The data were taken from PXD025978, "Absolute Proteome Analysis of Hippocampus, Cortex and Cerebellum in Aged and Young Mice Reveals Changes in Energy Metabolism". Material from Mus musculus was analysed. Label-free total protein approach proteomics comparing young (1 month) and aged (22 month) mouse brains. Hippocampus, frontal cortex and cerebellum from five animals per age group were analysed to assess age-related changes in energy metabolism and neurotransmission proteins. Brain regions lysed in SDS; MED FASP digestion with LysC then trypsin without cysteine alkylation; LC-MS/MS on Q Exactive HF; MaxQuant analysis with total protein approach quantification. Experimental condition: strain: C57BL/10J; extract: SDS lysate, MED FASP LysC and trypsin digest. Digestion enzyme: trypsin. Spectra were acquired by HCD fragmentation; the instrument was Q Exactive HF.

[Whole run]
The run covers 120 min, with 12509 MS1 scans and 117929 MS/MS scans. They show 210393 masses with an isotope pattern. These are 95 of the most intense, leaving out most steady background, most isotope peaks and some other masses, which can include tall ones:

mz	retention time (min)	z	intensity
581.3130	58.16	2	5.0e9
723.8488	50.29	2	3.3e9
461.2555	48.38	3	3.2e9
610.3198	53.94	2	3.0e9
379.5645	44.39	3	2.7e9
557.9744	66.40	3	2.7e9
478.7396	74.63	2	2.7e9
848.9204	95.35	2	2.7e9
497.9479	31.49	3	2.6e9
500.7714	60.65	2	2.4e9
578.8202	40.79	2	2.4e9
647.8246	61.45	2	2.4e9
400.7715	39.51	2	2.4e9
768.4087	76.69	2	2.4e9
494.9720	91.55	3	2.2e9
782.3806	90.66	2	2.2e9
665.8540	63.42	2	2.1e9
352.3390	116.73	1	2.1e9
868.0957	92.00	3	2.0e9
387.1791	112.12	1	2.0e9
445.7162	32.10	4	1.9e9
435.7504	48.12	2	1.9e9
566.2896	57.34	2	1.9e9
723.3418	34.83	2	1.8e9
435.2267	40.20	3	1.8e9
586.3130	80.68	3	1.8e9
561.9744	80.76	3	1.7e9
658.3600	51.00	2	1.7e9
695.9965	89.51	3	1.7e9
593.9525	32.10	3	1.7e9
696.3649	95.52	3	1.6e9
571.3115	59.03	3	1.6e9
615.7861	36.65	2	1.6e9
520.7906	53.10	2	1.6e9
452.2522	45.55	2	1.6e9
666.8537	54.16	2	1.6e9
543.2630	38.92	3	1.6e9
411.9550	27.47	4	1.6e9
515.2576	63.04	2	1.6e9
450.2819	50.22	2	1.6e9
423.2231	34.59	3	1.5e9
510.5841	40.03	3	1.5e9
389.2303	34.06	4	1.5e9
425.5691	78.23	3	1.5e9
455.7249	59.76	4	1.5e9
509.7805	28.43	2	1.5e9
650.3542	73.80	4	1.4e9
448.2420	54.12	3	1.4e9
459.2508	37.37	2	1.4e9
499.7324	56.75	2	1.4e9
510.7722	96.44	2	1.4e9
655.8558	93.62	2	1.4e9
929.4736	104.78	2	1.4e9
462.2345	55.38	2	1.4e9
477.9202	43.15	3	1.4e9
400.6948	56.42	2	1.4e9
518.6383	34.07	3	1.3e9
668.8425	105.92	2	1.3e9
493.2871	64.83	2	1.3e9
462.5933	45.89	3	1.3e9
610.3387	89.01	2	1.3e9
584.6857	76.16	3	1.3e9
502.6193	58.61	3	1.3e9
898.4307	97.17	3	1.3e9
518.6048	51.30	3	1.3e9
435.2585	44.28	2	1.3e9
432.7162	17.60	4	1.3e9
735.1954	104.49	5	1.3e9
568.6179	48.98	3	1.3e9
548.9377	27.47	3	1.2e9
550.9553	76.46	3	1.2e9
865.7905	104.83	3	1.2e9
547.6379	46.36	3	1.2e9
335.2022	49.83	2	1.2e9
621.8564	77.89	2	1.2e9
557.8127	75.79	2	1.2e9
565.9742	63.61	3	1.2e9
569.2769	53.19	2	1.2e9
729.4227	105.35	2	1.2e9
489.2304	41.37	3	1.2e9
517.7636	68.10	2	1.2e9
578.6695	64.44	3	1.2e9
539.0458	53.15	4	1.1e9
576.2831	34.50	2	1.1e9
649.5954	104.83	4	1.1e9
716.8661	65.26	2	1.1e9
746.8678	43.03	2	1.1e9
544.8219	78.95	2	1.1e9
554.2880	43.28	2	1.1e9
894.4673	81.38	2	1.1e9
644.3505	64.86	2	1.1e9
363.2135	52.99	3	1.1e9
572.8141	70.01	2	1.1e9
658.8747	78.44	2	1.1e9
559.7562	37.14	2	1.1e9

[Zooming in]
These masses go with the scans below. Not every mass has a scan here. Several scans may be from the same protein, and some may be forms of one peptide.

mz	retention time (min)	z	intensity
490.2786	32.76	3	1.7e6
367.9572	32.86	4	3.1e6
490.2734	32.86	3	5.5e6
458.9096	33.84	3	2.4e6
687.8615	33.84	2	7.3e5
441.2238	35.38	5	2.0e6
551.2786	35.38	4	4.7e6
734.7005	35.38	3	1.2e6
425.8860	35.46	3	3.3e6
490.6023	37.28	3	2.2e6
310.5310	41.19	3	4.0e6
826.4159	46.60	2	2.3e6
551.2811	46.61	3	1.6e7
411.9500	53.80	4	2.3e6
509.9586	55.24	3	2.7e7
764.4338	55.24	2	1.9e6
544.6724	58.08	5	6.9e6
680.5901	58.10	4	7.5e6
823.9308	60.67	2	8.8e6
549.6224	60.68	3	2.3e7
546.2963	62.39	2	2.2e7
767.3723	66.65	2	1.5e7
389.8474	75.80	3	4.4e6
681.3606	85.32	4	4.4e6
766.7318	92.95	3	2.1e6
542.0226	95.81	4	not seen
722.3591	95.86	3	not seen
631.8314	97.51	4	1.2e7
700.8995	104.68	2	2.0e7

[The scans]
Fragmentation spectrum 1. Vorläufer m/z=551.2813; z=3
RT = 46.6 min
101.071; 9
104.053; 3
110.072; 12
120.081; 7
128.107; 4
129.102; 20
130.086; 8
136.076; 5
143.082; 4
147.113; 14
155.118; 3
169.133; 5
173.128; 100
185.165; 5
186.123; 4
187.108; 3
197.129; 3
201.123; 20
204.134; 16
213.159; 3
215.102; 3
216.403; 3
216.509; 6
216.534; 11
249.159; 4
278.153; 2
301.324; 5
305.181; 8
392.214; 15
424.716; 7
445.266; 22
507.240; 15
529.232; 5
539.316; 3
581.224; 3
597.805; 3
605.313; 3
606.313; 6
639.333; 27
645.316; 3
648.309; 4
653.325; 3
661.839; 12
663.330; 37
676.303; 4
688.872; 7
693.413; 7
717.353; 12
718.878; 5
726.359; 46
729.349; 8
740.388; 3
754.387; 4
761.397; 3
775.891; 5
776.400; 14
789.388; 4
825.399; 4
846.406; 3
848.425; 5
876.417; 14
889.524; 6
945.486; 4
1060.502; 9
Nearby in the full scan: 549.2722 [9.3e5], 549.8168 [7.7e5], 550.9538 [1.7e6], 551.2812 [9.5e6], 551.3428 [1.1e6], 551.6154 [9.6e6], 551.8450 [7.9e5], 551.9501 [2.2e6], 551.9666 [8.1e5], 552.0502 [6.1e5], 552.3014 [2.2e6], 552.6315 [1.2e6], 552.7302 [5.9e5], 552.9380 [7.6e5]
Likeliest peptide: TVEQRDFIGVDSTGK, very high, 99%
Fragment assignments:
y1+	147.113
y2+	204.134
y3+	305.181
y4+	392.214
y5+	507.240
y6+	606.313
y7+	663.330
y11++	597.805
y12++	661.839
y13++	726.359
y14++	775.891
b2+	201.123
b6+	729.349
b7+	876.417
y1-H2O+	129.102
y1-NH3+	130.086
y2-H2O+	186.123
y2-NH3+	187.108
y7-H2O+	645.316
y12-NH3++	653.325
y13-H2O++	717.353
a2+	173.128
a7+	848.425
int VD	215.102
int EQRD	529.232
imm Q	101.071
imm F	120.081

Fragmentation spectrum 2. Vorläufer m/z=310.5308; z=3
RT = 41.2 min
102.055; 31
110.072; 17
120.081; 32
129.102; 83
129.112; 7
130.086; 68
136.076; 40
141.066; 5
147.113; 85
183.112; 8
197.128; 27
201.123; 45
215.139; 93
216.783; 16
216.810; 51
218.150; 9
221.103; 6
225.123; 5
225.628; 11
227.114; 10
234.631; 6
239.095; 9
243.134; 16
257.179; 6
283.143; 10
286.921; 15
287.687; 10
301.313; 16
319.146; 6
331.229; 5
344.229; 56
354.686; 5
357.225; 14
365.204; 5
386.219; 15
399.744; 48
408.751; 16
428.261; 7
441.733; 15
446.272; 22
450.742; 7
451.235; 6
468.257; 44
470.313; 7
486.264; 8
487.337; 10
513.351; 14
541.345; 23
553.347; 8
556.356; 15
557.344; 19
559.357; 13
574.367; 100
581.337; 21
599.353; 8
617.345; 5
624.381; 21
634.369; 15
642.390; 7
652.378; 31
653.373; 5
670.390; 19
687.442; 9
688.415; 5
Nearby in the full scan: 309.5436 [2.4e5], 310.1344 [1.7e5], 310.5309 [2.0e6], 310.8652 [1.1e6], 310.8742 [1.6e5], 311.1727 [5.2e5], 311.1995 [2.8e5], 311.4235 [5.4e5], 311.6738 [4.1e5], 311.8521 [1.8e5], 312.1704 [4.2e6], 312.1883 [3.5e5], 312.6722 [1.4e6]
Likeliest peptide: LELSRLAK, very high, 99%
Fragment assignments:
y1+	147.113
y2+	218.150
y4+	487.337
y5+	574.367
y5++	287.687
y6++	344.229
y7++	408.751
b2+	243.134
b5+	599.353
y1-H2O+	129.102
y1-NH3+	130.086
y2-NH3+	201.123
y4-NH3+	470.313
y5-H2O+	556.356
y5-NH3+	557.344
y7-H2O++	399.744
b2-H2O+	225.123
b5-H2O+	581.337
a2+	215.139
int LSR	357.225
int SRLA	428.261
int ELSR	486.264
imm E	102.055
imm R	129.112

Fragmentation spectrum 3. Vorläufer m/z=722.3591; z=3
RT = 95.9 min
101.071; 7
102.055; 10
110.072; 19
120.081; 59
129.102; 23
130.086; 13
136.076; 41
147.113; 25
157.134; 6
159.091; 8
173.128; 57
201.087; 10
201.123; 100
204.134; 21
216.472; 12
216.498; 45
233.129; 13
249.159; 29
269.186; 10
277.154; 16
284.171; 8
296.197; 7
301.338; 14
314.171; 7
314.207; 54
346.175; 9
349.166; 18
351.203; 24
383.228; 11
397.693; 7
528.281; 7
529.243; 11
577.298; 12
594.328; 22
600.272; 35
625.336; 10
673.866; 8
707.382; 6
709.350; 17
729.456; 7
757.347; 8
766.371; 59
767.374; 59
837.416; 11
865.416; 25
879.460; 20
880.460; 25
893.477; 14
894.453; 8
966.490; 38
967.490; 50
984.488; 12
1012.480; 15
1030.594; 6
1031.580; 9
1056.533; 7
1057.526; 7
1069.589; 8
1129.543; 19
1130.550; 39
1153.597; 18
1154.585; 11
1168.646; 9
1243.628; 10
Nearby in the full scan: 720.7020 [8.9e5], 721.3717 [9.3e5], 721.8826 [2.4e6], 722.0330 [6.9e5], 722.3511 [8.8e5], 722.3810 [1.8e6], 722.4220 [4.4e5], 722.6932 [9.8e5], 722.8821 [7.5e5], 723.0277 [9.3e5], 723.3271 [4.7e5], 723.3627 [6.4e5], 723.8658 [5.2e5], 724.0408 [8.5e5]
Likeliest peptide: RAN(deam)GEAPPAFPYWYFLHK, high, 90%
Fragment assignments:
y1+	147.113
y2+	284.171
y5+	707.382
y6+	893.477
y7+	1056.533
y8+	1153.597
y8++	577.298
b5+	529.243
b6+	600.272
b7++	349.166
b8++	397.693
b9+	865.416
b10+	1012.480
y1-H2O+	129.102
y1-NH3+	130.086
a9+	837.416
a10+	984.488
imm E	102.055
imm H	110.072
imm F	120.081
imm Y	136.076
imm W	159.091

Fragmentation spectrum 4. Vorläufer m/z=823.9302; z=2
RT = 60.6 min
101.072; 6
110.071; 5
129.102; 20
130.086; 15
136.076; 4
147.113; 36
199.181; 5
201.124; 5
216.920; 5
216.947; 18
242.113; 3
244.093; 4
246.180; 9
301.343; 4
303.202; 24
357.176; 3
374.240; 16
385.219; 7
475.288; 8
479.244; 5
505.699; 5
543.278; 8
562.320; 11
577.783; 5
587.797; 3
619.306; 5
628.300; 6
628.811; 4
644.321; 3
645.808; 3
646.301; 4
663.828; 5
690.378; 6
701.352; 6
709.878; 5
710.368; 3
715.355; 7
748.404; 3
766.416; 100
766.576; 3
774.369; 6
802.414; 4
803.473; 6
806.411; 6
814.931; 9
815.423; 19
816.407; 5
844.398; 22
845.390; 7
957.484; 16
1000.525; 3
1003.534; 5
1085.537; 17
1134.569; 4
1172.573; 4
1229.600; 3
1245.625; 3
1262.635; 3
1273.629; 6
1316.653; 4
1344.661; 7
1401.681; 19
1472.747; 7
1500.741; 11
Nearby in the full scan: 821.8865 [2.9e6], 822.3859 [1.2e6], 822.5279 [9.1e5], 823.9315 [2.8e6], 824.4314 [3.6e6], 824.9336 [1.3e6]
Likeliest peptide: DIRQMAEIQSTAGVK, very high, 99%
Fragment assignments:
y1+	147.113
y2+	246.180
y3+	303.202
y4+	374.240
y5+	475.288
y6+	562.320
y7+	690.378
y10+	1003.534
y11+	1134.569
y12+	1262.635
y13++	709.878
y14++	766.416
b3+	385.219
b5+	644.321
b6+	715.355
b7+	844.398
b8+	957.484
b8++	479.244
b9+	1085.537
b9++	543.278
b10+	1172.573
b11+	1273.629
b12+	1344.661
b13+	1401.681
b13++	701.352
b14+	1500.741
y1-H2O+	129.102
y1-NH3+	130.086
y12-NH3+	1245.625
b10-H2O++	577.783
b11-H2O++	628.300
b12-H2O++	663.828
a2+	201.124
a7+	816.407
a14+	1472.747
precursor-H2O++	814.931
precursor-NH3++	815.423
imm Q	101.072

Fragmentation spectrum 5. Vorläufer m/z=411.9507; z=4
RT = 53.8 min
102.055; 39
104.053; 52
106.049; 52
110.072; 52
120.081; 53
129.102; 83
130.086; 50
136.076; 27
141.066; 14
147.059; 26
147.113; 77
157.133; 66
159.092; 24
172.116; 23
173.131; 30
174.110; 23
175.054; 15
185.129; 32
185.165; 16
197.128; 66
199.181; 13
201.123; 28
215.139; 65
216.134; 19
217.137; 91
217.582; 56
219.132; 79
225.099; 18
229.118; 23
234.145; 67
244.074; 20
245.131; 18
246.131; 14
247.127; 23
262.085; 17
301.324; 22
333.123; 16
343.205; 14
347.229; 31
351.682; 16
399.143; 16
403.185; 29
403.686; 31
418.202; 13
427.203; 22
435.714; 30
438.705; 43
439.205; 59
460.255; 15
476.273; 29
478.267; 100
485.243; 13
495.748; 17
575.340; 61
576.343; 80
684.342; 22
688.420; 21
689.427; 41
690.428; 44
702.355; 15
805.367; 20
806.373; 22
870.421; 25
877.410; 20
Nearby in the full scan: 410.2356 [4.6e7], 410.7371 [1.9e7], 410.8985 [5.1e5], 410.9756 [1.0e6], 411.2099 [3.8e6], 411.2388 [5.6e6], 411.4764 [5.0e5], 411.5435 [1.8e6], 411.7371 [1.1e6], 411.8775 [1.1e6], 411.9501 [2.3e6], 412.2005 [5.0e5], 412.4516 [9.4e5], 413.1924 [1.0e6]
Likeliest peptide: ASCALETVWEDRHK, high, 90%
Fragment assignments:
y1+	147.113
y5+	684.342
y6+	870.421
y6++	435.714
b3+	262.085
b4+	333.123
y1-H2O+	129.102
y1-NH3+	130.086
y6-NH3++	427.203
b2-H2O+	141.066
b3-H2O+	244.074
imm E	102.055
imm H	110.072
imm W	159.092

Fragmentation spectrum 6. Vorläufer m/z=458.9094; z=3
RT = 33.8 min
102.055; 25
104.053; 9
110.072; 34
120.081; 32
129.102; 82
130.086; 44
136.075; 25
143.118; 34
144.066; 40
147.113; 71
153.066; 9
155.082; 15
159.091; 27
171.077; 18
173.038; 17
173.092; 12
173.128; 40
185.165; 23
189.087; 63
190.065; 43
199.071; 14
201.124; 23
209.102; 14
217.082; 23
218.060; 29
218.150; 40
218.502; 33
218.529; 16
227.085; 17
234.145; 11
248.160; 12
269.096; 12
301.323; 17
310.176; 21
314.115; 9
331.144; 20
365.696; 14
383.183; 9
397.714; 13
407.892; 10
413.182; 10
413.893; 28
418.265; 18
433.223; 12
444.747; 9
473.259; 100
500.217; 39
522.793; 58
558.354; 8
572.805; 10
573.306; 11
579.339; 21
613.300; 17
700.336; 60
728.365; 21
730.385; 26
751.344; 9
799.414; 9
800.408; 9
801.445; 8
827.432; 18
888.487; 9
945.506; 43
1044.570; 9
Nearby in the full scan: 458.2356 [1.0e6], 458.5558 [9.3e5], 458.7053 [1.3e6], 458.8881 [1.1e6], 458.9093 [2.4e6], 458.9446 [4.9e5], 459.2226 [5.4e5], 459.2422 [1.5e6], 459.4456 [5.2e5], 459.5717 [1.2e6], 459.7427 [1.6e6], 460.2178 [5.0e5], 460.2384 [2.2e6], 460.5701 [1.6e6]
Likeliest peptide: NCLVGSGQRIEAK, very high, 99%
Fragment assignments:
y1+	147.113
y2+	218.150
y7+	801.445
y8+	888.487
y8++	444.747
y9+	945.506
y9++	473.259
y10+	1044.570
y10++	522.793
y11++	579.339
b2+	218.060
b3+	331.144
y1-H2O+	129.102
y1-NH3+	130.086
y2-NH3+	201.124
b3-NH3+	314.115
b4-NH3+	413.182
a2+	190.065
imm E	102.055

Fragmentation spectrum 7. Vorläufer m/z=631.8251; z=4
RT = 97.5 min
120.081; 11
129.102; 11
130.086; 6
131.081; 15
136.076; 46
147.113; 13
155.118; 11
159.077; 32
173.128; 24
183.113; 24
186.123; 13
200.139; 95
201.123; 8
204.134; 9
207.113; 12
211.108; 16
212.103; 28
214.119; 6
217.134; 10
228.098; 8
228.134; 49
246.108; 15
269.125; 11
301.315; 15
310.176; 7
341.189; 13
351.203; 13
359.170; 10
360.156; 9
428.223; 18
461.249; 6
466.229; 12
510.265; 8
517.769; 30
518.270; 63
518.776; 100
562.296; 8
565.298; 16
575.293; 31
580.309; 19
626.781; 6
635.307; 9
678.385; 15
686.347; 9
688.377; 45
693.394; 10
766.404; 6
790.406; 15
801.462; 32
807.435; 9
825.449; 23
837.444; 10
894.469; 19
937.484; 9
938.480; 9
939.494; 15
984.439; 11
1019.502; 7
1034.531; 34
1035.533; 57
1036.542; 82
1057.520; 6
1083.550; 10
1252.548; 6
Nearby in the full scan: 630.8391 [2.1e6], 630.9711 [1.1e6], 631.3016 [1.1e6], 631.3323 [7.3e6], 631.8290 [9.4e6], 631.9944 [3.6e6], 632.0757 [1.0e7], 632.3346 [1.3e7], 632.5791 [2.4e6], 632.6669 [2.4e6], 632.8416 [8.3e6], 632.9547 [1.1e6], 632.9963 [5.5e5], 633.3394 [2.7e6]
Likeliest peptide: TGSISFDFRTTEPNGLILFSHGK, high, 90%
Fragment assignments:
y1+	147.113
y2+	204.134
y3+	341.189
y4+	428.223
y5+	575.293
y6+	688.377
y7+	801.462
y19++	1083.550
b2+	159.077
b3+	246.108
y1-H2O+	129.102
y1-NH3+	130.086
y2-H2O+	186.123
b3-H2O+	228.098
a2+	131.081
imm F	120.081

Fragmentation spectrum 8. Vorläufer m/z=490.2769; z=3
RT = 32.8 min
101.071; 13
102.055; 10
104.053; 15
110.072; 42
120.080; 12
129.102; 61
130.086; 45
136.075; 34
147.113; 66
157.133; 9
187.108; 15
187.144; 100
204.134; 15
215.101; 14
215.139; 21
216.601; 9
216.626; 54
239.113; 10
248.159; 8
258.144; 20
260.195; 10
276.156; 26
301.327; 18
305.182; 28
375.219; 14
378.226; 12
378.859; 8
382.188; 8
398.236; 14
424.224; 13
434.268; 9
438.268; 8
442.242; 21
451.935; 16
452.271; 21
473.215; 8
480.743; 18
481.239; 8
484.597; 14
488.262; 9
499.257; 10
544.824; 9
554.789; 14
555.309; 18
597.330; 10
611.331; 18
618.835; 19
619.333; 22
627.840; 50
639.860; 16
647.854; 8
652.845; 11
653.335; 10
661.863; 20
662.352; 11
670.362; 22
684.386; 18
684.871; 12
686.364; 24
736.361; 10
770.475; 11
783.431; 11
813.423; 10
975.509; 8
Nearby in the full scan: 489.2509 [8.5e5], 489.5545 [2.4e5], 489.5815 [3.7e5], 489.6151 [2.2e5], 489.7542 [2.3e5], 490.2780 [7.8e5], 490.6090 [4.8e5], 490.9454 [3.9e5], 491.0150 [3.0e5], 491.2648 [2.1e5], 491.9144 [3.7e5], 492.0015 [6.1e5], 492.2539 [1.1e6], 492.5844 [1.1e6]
Likeliest peptide: TLQRNGLMLHTGK, high, 90%
Fragment assignments:
y1+	147.113
y2+	204.134
y3+	305.182
y4+	442.242
y6+	686.364
y11++	627.840
y12++	684.386
b2+	215.139
b6+	670.362
y1-H2O+	129.102
y1-NH3+	130.086
y2-NH3+	187.108
y11-H2O++	618.835
y11-NH3++	619.333
b6-NH3+	653.335
b12-H2O++	652.845
a2+	187.144
precursor-NH3+++	484.597
int HT	239.113
int MLH	382.188
imm Q	101.071
imm M	104.053
imm H	110.072

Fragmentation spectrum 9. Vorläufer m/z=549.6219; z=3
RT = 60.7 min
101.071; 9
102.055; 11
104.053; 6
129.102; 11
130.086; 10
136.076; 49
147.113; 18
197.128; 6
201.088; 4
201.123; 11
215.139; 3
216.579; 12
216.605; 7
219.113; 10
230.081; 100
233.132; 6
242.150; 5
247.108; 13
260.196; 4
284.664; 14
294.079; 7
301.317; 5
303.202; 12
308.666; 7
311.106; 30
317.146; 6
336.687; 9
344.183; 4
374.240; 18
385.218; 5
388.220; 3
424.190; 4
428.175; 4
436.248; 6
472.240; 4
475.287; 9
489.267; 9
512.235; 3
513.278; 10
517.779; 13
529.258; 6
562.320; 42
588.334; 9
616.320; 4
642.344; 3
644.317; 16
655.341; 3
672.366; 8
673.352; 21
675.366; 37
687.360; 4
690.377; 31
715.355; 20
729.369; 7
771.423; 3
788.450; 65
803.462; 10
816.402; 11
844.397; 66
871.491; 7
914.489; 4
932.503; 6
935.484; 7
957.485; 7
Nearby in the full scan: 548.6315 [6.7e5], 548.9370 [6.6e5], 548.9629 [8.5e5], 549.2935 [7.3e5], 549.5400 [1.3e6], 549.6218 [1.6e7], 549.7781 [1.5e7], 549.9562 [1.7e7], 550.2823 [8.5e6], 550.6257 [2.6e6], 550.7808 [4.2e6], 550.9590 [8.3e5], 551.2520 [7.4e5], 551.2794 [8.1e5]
Same neutral mass as scan 4, at another charge and at about the same time. The peaks in common include that scan's b7+, b8+, y1+, y3+, y4+, y5+, y6+ and y7+.
Likeliest peptide: DIRQMAEIQSTAGVK, very high, 99%
Fragment assignments:
y1+	147.113
y3+	303.202
y4+	374.240
y5+	475.287
y6+	562.320
y7+	690.377
y8+	803.462
y9+	932.503
b3+	385.218
b4+	513.278
b5+	644.317
b6+	715.355
b7+	844.397
b8+	957.485
y1-H2O+	129.102
y1-NH3+	130.086
y7-H2O+	672.366
y7-NH3+	673.352
y7-H2O++	336.687
y9-H2O+	914.489
a2+	201.123
a5+	616.320
a6+	687.360
a7+	816.402
int QST	317.146
imm Q	101.071
imm E	102.055
imm M	104.053

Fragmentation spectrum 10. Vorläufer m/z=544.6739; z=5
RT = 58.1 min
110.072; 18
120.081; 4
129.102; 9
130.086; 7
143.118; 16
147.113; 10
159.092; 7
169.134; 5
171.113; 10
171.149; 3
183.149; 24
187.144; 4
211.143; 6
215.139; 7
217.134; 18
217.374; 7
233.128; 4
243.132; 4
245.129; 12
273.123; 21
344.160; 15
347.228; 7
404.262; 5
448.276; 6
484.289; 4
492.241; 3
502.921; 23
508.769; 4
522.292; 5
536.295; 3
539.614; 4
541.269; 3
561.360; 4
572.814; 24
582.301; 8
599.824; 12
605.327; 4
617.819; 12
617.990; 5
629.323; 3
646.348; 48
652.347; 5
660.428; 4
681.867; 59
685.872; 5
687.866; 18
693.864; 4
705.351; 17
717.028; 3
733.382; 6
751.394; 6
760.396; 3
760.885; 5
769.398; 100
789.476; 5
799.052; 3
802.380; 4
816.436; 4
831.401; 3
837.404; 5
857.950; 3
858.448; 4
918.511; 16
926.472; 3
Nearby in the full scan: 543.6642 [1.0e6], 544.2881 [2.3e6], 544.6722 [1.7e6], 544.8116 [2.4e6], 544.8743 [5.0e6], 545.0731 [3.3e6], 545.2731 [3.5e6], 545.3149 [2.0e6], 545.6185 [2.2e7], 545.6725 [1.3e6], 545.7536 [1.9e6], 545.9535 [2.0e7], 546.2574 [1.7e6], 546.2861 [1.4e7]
Likeliest peptide: PLNDNQWHNVMISRDTSNLHTVK, high, 90%
Fragment assignments:
y1+	147.113
y3+	347.228
y4+	484.289
y11++	629.323
y12++	685.872
y13++	751.394
y15++	857.950
y16++	926.472
y16+++	617.990
y20+++	799.052
b2+	211.143
y1-H2O+	129.102
y1-NH3+	130.086
a2+	183.149
precursor-NH3^5	541.269
imm H	110.072
imm W	159.092
y15++ M+1	858.448

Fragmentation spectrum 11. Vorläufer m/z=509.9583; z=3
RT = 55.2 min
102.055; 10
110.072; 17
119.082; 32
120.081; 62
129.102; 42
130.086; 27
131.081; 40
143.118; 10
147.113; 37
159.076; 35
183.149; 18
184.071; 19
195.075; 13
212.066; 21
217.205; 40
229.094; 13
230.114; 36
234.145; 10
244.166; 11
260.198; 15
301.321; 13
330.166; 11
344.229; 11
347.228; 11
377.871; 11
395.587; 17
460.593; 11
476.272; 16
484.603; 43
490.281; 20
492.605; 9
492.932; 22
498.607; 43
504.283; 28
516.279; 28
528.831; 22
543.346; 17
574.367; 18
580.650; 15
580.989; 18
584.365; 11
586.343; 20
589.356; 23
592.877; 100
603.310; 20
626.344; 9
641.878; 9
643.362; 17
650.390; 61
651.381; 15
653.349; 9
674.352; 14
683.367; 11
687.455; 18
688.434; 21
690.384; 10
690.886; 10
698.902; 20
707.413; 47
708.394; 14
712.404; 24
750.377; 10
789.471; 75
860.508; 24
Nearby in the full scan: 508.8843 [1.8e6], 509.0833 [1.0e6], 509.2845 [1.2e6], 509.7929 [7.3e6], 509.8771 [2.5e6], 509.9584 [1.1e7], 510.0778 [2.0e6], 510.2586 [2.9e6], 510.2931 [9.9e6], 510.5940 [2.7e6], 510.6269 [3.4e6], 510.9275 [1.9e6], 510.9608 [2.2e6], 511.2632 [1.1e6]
Relative to scan 2, this peptide measures about 598.28 Da heavier. The peaks in common include scan 2's y1+, y5+ and y6++.
Likeliest peptide: NNDVRLELSRLAK, very high, 99%
Fragment assignments:
y1+	147.113
y5+	574.367
y6+	687.455
y6++	344.229
y9++	543.346
y10++	592.877
y10+++	395.587
y11++	650.390
y12++	707.413
b2+	229.094
y1-H2O+	129.102
y1-NH3+	130.086
y10-NH3++	584.365
y11-NH3++	641.878
y12-NH3++	698.902
b2-NH3+	212.066
precursor-NH3+++	504.283
int ELS	330.166
imm E	102.055

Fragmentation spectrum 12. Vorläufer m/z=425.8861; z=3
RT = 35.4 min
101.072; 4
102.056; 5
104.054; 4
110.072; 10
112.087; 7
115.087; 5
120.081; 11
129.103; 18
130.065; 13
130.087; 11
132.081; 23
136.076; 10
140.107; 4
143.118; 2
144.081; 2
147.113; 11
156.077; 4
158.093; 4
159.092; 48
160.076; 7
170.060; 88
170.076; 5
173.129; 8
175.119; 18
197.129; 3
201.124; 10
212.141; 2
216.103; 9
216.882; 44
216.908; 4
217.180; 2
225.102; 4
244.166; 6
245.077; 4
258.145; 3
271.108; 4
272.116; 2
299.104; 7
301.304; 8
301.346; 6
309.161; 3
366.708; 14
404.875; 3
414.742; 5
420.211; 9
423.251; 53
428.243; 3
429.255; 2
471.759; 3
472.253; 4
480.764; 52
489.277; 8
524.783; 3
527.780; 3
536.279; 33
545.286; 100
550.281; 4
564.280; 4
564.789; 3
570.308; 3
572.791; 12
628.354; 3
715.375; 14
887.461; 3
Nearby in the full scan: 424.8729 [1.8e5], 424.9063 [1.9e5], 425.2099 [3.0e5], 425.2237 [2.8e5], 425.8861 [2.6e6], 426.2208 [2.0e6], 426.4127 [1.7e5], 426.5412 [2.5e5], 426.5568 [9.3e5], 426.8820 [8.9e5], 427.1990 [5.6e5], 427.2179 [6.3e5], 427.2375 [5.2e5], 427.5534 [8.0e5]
Likeliest peptide: WEDLSRSQVR, very high, 99%
Fragment assignments:
y1+	175.119
y4+	489.277
y6++	366.708
y7++	423.251
y8++	480.764
y9++	545.286
y1-NH3+	158.093
y4-NH3+	472.253
y5-NH3+	628.354
y7-NH3++	414.742
y8-H2O++	471.759
y9-H2O++	536.279
precursor-NH3+++	420.211
int LS-CO	173.129
int LS	201.124
int ED	245.077
imm Q	101.072
imm E	102.056
imm R-NH3	112.087
imm W	159.092

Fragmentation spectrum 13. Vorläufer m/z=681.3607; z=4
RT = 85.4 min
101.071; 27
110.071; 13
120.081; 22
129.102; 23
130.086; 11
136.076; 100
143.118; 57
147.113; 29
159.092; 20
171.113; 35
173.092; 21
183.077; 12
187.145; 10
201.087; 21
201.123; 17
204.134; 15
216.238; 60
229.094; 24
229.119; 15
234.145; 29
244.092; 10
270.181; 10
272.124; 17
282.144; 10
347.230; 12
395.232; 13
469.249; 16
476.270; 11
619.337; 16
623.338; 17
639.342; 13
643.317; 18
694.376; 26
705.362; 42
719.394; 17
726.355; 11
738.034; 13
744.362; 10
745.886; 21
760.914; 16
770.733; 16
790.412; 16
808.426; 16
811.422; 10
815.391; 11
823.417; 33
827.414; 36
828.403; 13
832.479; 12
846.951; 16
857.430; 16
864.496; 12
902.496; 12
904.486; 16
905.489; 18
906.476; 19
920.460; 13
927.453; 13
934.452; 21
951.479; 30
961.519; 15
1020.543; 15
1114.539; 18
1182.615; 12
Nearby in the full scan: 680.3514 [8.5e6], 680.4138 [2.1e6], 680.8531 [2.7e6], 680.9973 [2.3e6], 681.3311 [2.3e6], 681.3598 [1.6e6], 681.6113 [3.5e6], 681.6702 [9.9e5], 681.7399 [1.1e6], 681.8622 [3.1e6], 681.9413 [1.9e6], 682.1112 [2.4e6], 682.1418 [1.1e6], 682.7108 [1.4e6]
Likeliest peptide: EAVLVRVDSSSGLGDYLELHIHQGK, very high, 99%
Fragment assignments:
y1+	147.113
y2+	204.134
y4+	469.249
y6+	719.394
y7+	832.479
y8+	961.519
y10++	619.337
y12++	705.362
y14++	790.412
y21+++	770.733
y22+++	808.426
b2+	201.087
y1-H2O+	129.102
y1-NH3+	130.086
b2-H2O+	183.077
b3-H2O+	282.144
b4-H2O+	395.232
b8-H2O+	864.496
b9-H2O++	476.270
b12-H2O+	1182.615
a2+	173.092
imm Q	101.071
imm H	110.071
imm Y	136.076
Looks chimeric with: GIVDQSQQAYQEAFEISK/3 at m/z 681.00, with b2+ 171.113, y2+ 234.145, b3+ 270.181, y3+ 347.230, y5+ 623.338, y6+ 694.376, y7+ 823.417, b9+ 927.453, y8+ 951.479, y9+ 1114.539

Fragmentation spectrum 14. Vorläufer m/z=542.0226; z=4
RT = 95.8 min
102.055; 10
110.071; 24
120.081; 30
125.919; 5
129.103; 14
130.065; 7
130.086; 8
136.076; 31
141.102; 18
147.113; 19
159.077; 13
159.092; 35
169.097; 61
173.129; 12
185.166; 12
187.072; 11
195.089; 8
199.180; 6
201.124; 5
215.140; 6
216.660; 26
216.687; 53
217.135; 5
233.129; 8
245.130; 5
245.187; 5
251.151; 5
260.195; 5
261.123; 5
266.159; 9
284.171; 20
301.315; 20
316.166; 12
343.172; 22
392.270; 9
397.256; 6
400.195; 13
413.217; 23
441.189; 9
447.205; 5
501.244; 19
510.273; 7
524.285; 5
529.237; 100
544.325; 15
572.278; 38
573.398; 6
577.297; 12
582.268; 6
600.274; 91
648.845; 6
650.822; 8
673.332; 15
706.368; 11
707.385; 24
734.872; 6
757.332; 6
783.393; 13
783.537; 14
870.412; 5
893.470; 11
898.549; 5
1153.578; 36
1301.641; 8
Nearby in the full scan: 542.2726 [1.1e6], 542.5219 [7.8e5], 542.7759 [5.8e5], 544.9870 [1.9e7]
Same neutral mass as scan 3, in a different charge state and at about the same time. Shared peaks include that scan's b5+, b6+, y1+, y2+, y5+, y6+, y8+ and y8++.
Likeliest peptide: RAN(deam)GEAPPAFPYWYFLHK, very high, 98%
Fragment assignments:
y1+	147.113
y2+	284.171
y3+	397.256
y4+	544.325
y5+	707.385
y6+	893.470
y8+	1153.578
y8++	577.297
y9++	650.822
y11++	734.872
y12++	783.393
b3+	343.172
b4+	400.195
b5+	529.237
b6+	600.274
y1-H2O+	129.103
y1-NH3+	130.086
y2-H2O+	266.159
b6-H2O+	582.268
a5+	501.244
a6+	572.278
int AP-CO	141.102
int AN(deam)-CO	159.077
int AP	169.097
int AN(deam)	187.072
int FP-CO	217.135
int PY-CO	233.129
int FP	245.130
int LH	251.151
int PY	261.123
int PAF	316.166
int PPAF	413.217
int PYW	447.205
int PPAFP	510.273
int PPAFPY	673.332
int PYWYF	757.332
imm E	102.055
imm H	110.071
imm F	120.081
imm Y	136.076
imm W	159.092

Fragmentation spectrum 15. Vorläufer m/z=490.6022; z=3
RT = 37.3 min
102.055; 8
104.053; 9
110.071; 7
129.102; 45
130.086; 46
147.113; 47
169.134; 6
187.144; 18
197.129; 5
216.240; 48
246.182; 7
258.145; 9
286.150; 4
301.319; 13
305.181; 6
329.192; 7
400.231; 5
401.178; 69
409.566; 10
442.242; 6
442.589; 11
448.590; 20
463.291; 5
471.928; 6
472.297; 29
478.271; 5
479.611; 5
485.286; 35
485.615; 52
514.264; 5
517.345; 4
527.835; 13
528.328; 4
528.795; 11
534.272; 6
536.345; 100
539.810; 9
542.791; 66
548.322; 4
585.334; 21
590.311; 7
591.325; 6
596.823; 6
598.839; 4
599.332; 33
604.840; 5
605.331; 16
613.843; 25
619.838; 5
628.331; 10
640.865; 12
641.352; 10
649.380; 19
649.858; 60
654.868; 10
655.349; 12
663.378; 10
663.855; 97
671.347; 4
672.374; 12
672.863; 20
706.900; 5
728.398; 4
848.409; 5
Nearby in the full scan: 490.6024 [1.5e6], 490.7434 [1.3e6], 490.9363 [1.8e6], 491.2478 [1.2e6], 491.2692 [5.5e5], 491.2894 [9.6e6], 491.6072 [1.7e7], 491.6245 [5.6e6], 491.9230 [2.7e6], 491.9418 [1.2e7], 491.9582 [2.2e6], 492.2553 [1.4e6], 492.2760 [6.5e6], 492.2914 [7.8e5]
Relative to scan 8, the neutral mass is about 0.98 Da heavier. Recurring here: that scan's y1+, y3+ and y4+. Shifted by that mass, divided by the ion's charge: that scan's b6+ to 671.347, y11++ to 628.331.
Likeliest peptide: TLQRN(deam)GLMLHTGK, low, 55%
Fragment assignments:
y1+	147.113
y3+	305.181
y4+	442.242
y7++	400.231
y11++	628.331
b6+	671.347
y1-H2O+	129.102
y1-NH3+	130.086
b2-H2O+	197.129
a2+	187.144
imm M	104.053
imm H	110.071

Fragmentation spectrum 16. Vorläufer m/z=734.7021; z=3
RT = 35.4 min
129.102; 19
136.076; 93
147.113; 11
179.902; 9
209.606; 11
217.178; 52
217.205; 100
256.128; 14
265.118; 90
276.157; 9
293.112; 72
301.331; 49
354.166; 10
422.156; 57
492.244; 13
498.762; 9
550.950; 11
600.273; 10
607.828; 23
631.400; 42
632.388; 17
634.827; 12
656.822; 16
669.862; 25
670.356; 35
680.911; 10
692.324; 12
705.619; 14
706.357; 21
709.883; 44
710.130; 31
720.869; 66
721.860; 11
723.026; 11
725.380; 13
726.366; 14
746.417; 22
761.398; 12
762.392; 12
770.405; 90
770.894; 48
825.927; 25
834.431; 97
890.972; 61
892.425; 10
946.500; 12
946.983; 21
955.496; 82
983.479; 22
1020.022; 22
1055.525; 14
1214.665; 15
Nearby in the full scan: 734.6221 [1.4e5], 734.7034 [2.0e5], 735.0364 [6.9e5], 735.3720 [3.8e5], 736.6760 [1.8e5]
Likeliest peptide: YEELQVTAGRHGDDLRNTK, very high, 99%
Fragment assignments:
y1+	147.113
y6+	746.417
y9+	1055.525
y11++	634.827
y13++	720.869
y14++	770.405
y15++	834.431
y16++	890.972
y17++	955.496
y18++	1020.022
b2+	293.112
b3+	422.156
y1-H2O+	129.102
y14-H2O++	761.398
y15-NH3++	825.927
y17-NH3++	946.983
a2+	265.118
imm Y	136.076

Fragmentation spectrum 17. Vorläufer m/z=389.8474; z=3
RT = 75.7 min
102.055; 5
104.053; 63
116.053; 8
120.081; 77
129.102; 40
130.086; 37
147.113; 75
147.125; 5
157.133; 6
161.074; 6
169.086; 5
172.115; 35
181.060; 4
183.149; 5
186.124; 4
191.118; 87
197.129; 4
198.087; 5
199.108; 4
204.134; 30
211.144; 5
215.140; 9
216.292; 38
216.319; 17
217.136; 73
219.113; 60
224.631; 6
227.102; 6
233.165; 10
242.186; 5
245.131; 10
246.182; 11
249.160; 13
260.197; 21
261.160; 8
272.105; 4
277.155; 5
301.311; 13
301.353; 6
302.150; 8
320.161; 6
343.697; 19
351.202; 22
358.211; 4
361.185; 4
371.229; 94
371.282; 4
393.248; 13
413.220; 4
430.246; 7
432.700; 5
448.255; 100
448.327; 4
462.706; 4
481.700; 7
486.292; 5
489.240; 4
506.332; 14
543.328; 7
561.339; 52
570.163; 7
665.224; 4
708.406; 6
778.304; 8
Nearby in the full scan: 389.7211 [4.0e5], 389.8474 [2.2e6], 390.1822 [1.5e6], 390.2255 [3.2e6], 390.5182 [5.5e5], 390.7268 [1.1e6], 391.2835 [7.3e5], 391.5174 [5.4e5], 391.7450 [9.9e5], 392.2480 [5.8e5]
Likeliest peptide: unassigned

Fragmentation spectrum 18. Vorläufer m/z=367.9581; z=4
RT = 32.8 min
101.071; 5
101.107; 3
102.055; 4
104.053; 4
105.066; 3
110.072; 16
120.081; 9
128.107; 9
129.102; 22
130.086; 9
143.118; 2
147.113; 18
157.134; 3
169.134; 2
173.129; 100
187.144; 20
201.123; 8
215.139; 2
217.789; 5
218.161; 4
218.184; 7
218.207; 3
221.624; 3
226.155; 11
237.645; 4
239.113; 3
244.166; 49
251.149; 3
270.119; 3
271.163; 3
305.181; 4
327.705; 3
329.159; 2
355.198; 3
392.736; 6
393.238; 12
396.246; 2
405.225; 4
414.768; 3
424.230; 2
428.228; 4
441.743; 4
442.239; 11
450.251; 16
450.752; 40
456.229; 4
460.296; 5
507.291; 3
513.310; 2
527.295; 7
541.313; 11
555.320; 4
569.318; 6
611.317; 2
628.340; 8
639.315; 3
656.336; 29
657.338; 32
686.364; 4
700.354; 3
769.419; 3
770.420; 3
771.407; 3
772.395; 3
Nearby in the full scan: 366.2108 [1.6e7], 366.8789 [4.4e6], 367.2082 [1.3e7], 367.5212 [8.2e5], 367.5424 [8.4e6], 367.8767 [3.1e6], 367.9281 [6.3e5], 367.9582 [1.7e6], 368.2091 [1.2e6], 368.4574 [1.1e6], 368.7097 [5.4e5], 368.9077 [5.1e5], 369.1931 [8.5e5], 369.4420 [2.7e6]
The same neutral mass as scan 8, in a different charge state and at about the same time. Shared peaks include that scan's b2+, y1+, y3+, y4+ and y6+.
Likeliest peptide: TLQRNGLMLHTGK, very high, 99%
Fragment assignments:
y1+	147.113
y3+	305.181
y4+	442.239
y4++	221.624
y5+	555.320
y6+	686.364
b2+	215.139
y1-H2O+	129.102
y1-NH3+	130.086
y4-H2O+	424.230
a2+	187.144
imm Q	101.071
imm K	101.107
imm M	104.053
imm H	110.072

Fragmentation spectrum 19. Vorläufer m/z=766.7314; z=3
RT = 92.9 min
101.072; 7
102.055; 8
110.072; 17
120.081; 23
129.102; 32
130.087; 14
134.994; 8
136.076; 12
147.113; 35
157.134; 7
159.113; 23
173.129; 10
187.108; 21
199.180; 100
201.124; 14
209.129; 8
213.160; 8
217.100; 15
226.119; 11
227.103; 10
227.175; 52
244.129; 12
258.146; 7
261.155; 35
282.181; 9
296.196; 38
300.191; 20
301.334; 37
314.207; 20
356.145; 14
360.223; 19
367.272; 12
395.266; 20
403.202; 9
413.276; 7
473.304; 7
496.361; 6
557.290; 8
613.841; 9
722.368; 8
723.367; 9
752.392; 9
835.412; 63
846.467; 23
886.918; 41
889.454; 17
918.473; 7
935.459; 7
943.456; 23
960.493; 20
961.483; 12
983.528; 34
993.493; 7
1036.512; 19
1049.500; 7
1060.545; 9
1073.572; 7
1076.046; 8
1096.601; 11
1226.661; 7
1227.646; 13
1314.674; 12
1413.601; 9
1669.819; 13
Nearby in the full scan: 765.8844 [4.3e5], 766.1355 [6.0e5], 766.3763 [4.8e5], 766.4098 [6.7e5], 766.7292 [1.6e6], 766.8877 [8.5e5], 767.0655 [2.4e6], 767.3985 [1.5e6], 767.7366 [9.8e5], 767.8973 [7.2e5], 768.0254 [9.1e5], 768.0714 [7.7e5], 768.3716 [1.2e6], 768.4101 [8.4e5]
Likeliest peptide: LLSVLCPEESMIHSSAQIVNK, very high, 99%
Fragment assignments:
y1+	147.113
y2+	261.155
y3+	360.223
y4+	473.304
y8+	846.467
y9+	983.528
y10+	1096.601
y11+	1227.646
y12+	1314.674
y13++	722.368
y15+	1669.819
y15++	835.412
y16++	886.918
y17++	943.456
y19++	1036.512
b2+	227.175
b3+	314.207
b4+	413.276
y1-H2O+	129.102
y1-NH3+	130.087
y2-NH3+	244.129
b3-H2O+	296.196
b4-H2O+	395.266
b18-NH3++	961.483
a2+	199.180
int SV-CO	159.113
int LS-CO	173.129
int SV	187.108
int LS	201.124
int VL	213.160
int LC	217.100
int PE	227.103
int LSV-H2O	282.181
int LSV	300.191
int PEE	356.145
int SVLC	403.202
imm Q	101.072
imm E	102.055
imm H	110.072

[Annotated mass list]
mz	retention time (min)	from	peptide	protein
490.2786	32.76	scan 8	TLQRNGLMLHTGK	Nrxn1 (or a close relative)
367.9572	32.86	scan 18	TLQRNGLMLHTGK	Nrxn1 (or a close relative)
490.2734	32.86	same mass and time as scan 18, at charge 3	TLQRNGLMLHTGK	Nrxn1 (or a close relative)
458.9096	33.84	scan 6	NCLVGSGQRIEAK	Eif2b3
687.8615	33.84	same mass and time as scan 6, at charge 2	NCLVGSGQRIEAK	Eif2b3
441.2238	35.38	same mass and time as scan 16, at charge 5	YEELQVTAGRHGDDLRNTK	Krt6a (or a close relative), a contaminant
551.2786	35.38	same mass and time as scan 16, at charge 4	YEELQVTAGRHGDDLRNTK	Krt6a (or a close relative), a contaminant
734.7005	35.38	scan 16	YEELQVTAGRHGDDLRNTK	Krt6a (or a close relative), a contaminant
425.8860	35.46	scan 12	WEDLSRSQVR	Eif2b3
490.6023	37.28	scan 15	TLQRN(deam)GLMLHTGK (uncertain)	Nrxn1 (or a close relative), if the peptide is right
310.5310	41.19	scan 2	LELSRLAK	Nrxn1 (or a close relative)
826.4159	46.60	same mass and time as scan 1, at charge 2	TVEQRDFIGVDSTGK	Eif2b3
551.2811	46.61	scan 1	TVEQRDFIGVDSTGK	Eif2b3
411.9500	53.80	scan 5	ASCALETVWEDRHK	Eef1d
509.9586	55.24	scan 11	NNDVRLELSRLAK	Nrxn1
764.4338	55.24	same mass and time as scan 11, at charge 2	NNDVRLELSRLAK	Nrxn1
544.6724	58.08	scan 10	PLNDNQWHNVMISRDTSNLHTVK	Nrxn1
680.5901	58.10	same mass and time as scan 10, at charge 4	PLNDNQWHNVMISRDTSNLHTVK	Nrxn1
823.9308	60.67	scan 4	DIRQMAEIQSTAGVK	Nrxn1
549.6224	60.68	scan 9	DIRQMAEIQSTAGVK	Nrxn1
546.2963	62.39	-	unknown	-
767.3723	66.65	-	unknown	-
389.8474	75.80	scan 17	unknown	-
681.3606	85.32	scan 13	EAVLVRVDSSSGLGDYLELHIHQGK	Nrxn1
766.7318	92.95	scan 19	LLSVLCPEESMIHSSAQIVNK	Eif2b3
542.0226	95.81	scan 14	RAN(deam)GEAPPAFPYWYFLHK	Eef1d
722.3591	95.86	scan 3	RAN(deam)GEAPPAFPYWYFLHK	Eef1d
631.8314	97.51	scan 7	TGSISFDFRTTEPNGLILFSHGK	Nrxn1
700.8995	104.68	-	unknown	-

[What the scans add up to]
- Scans 1, 6, 12 and 19: 4 peptides of Translation initiation factor eIF2B subunit gamma (Eif2b3, A0AUM9). These scans cover residues 64-78, 203-212, 242-262 and 336-348 of its 365 residues.
- Scans 2, 4, 7, 8, 9, 10, 11, 13 and 18: 7 peptides of Neurexin-1 (Nrxn1, Q9CS84). These scans cover residues 314-326, 452-464, 508-530, 662-676, 989-1011 and 1169-1193 of its 1514 residues. 2 of the peptides could also come from a close relative. Scan 15 may belong here too.
- Scans 3, 5 and 14: 2 peptides of Elongation factor 1-delta (Eef1d, A0A0R4J1E2). These scans cover residues 6-19 and 306-323 of its 660 residues.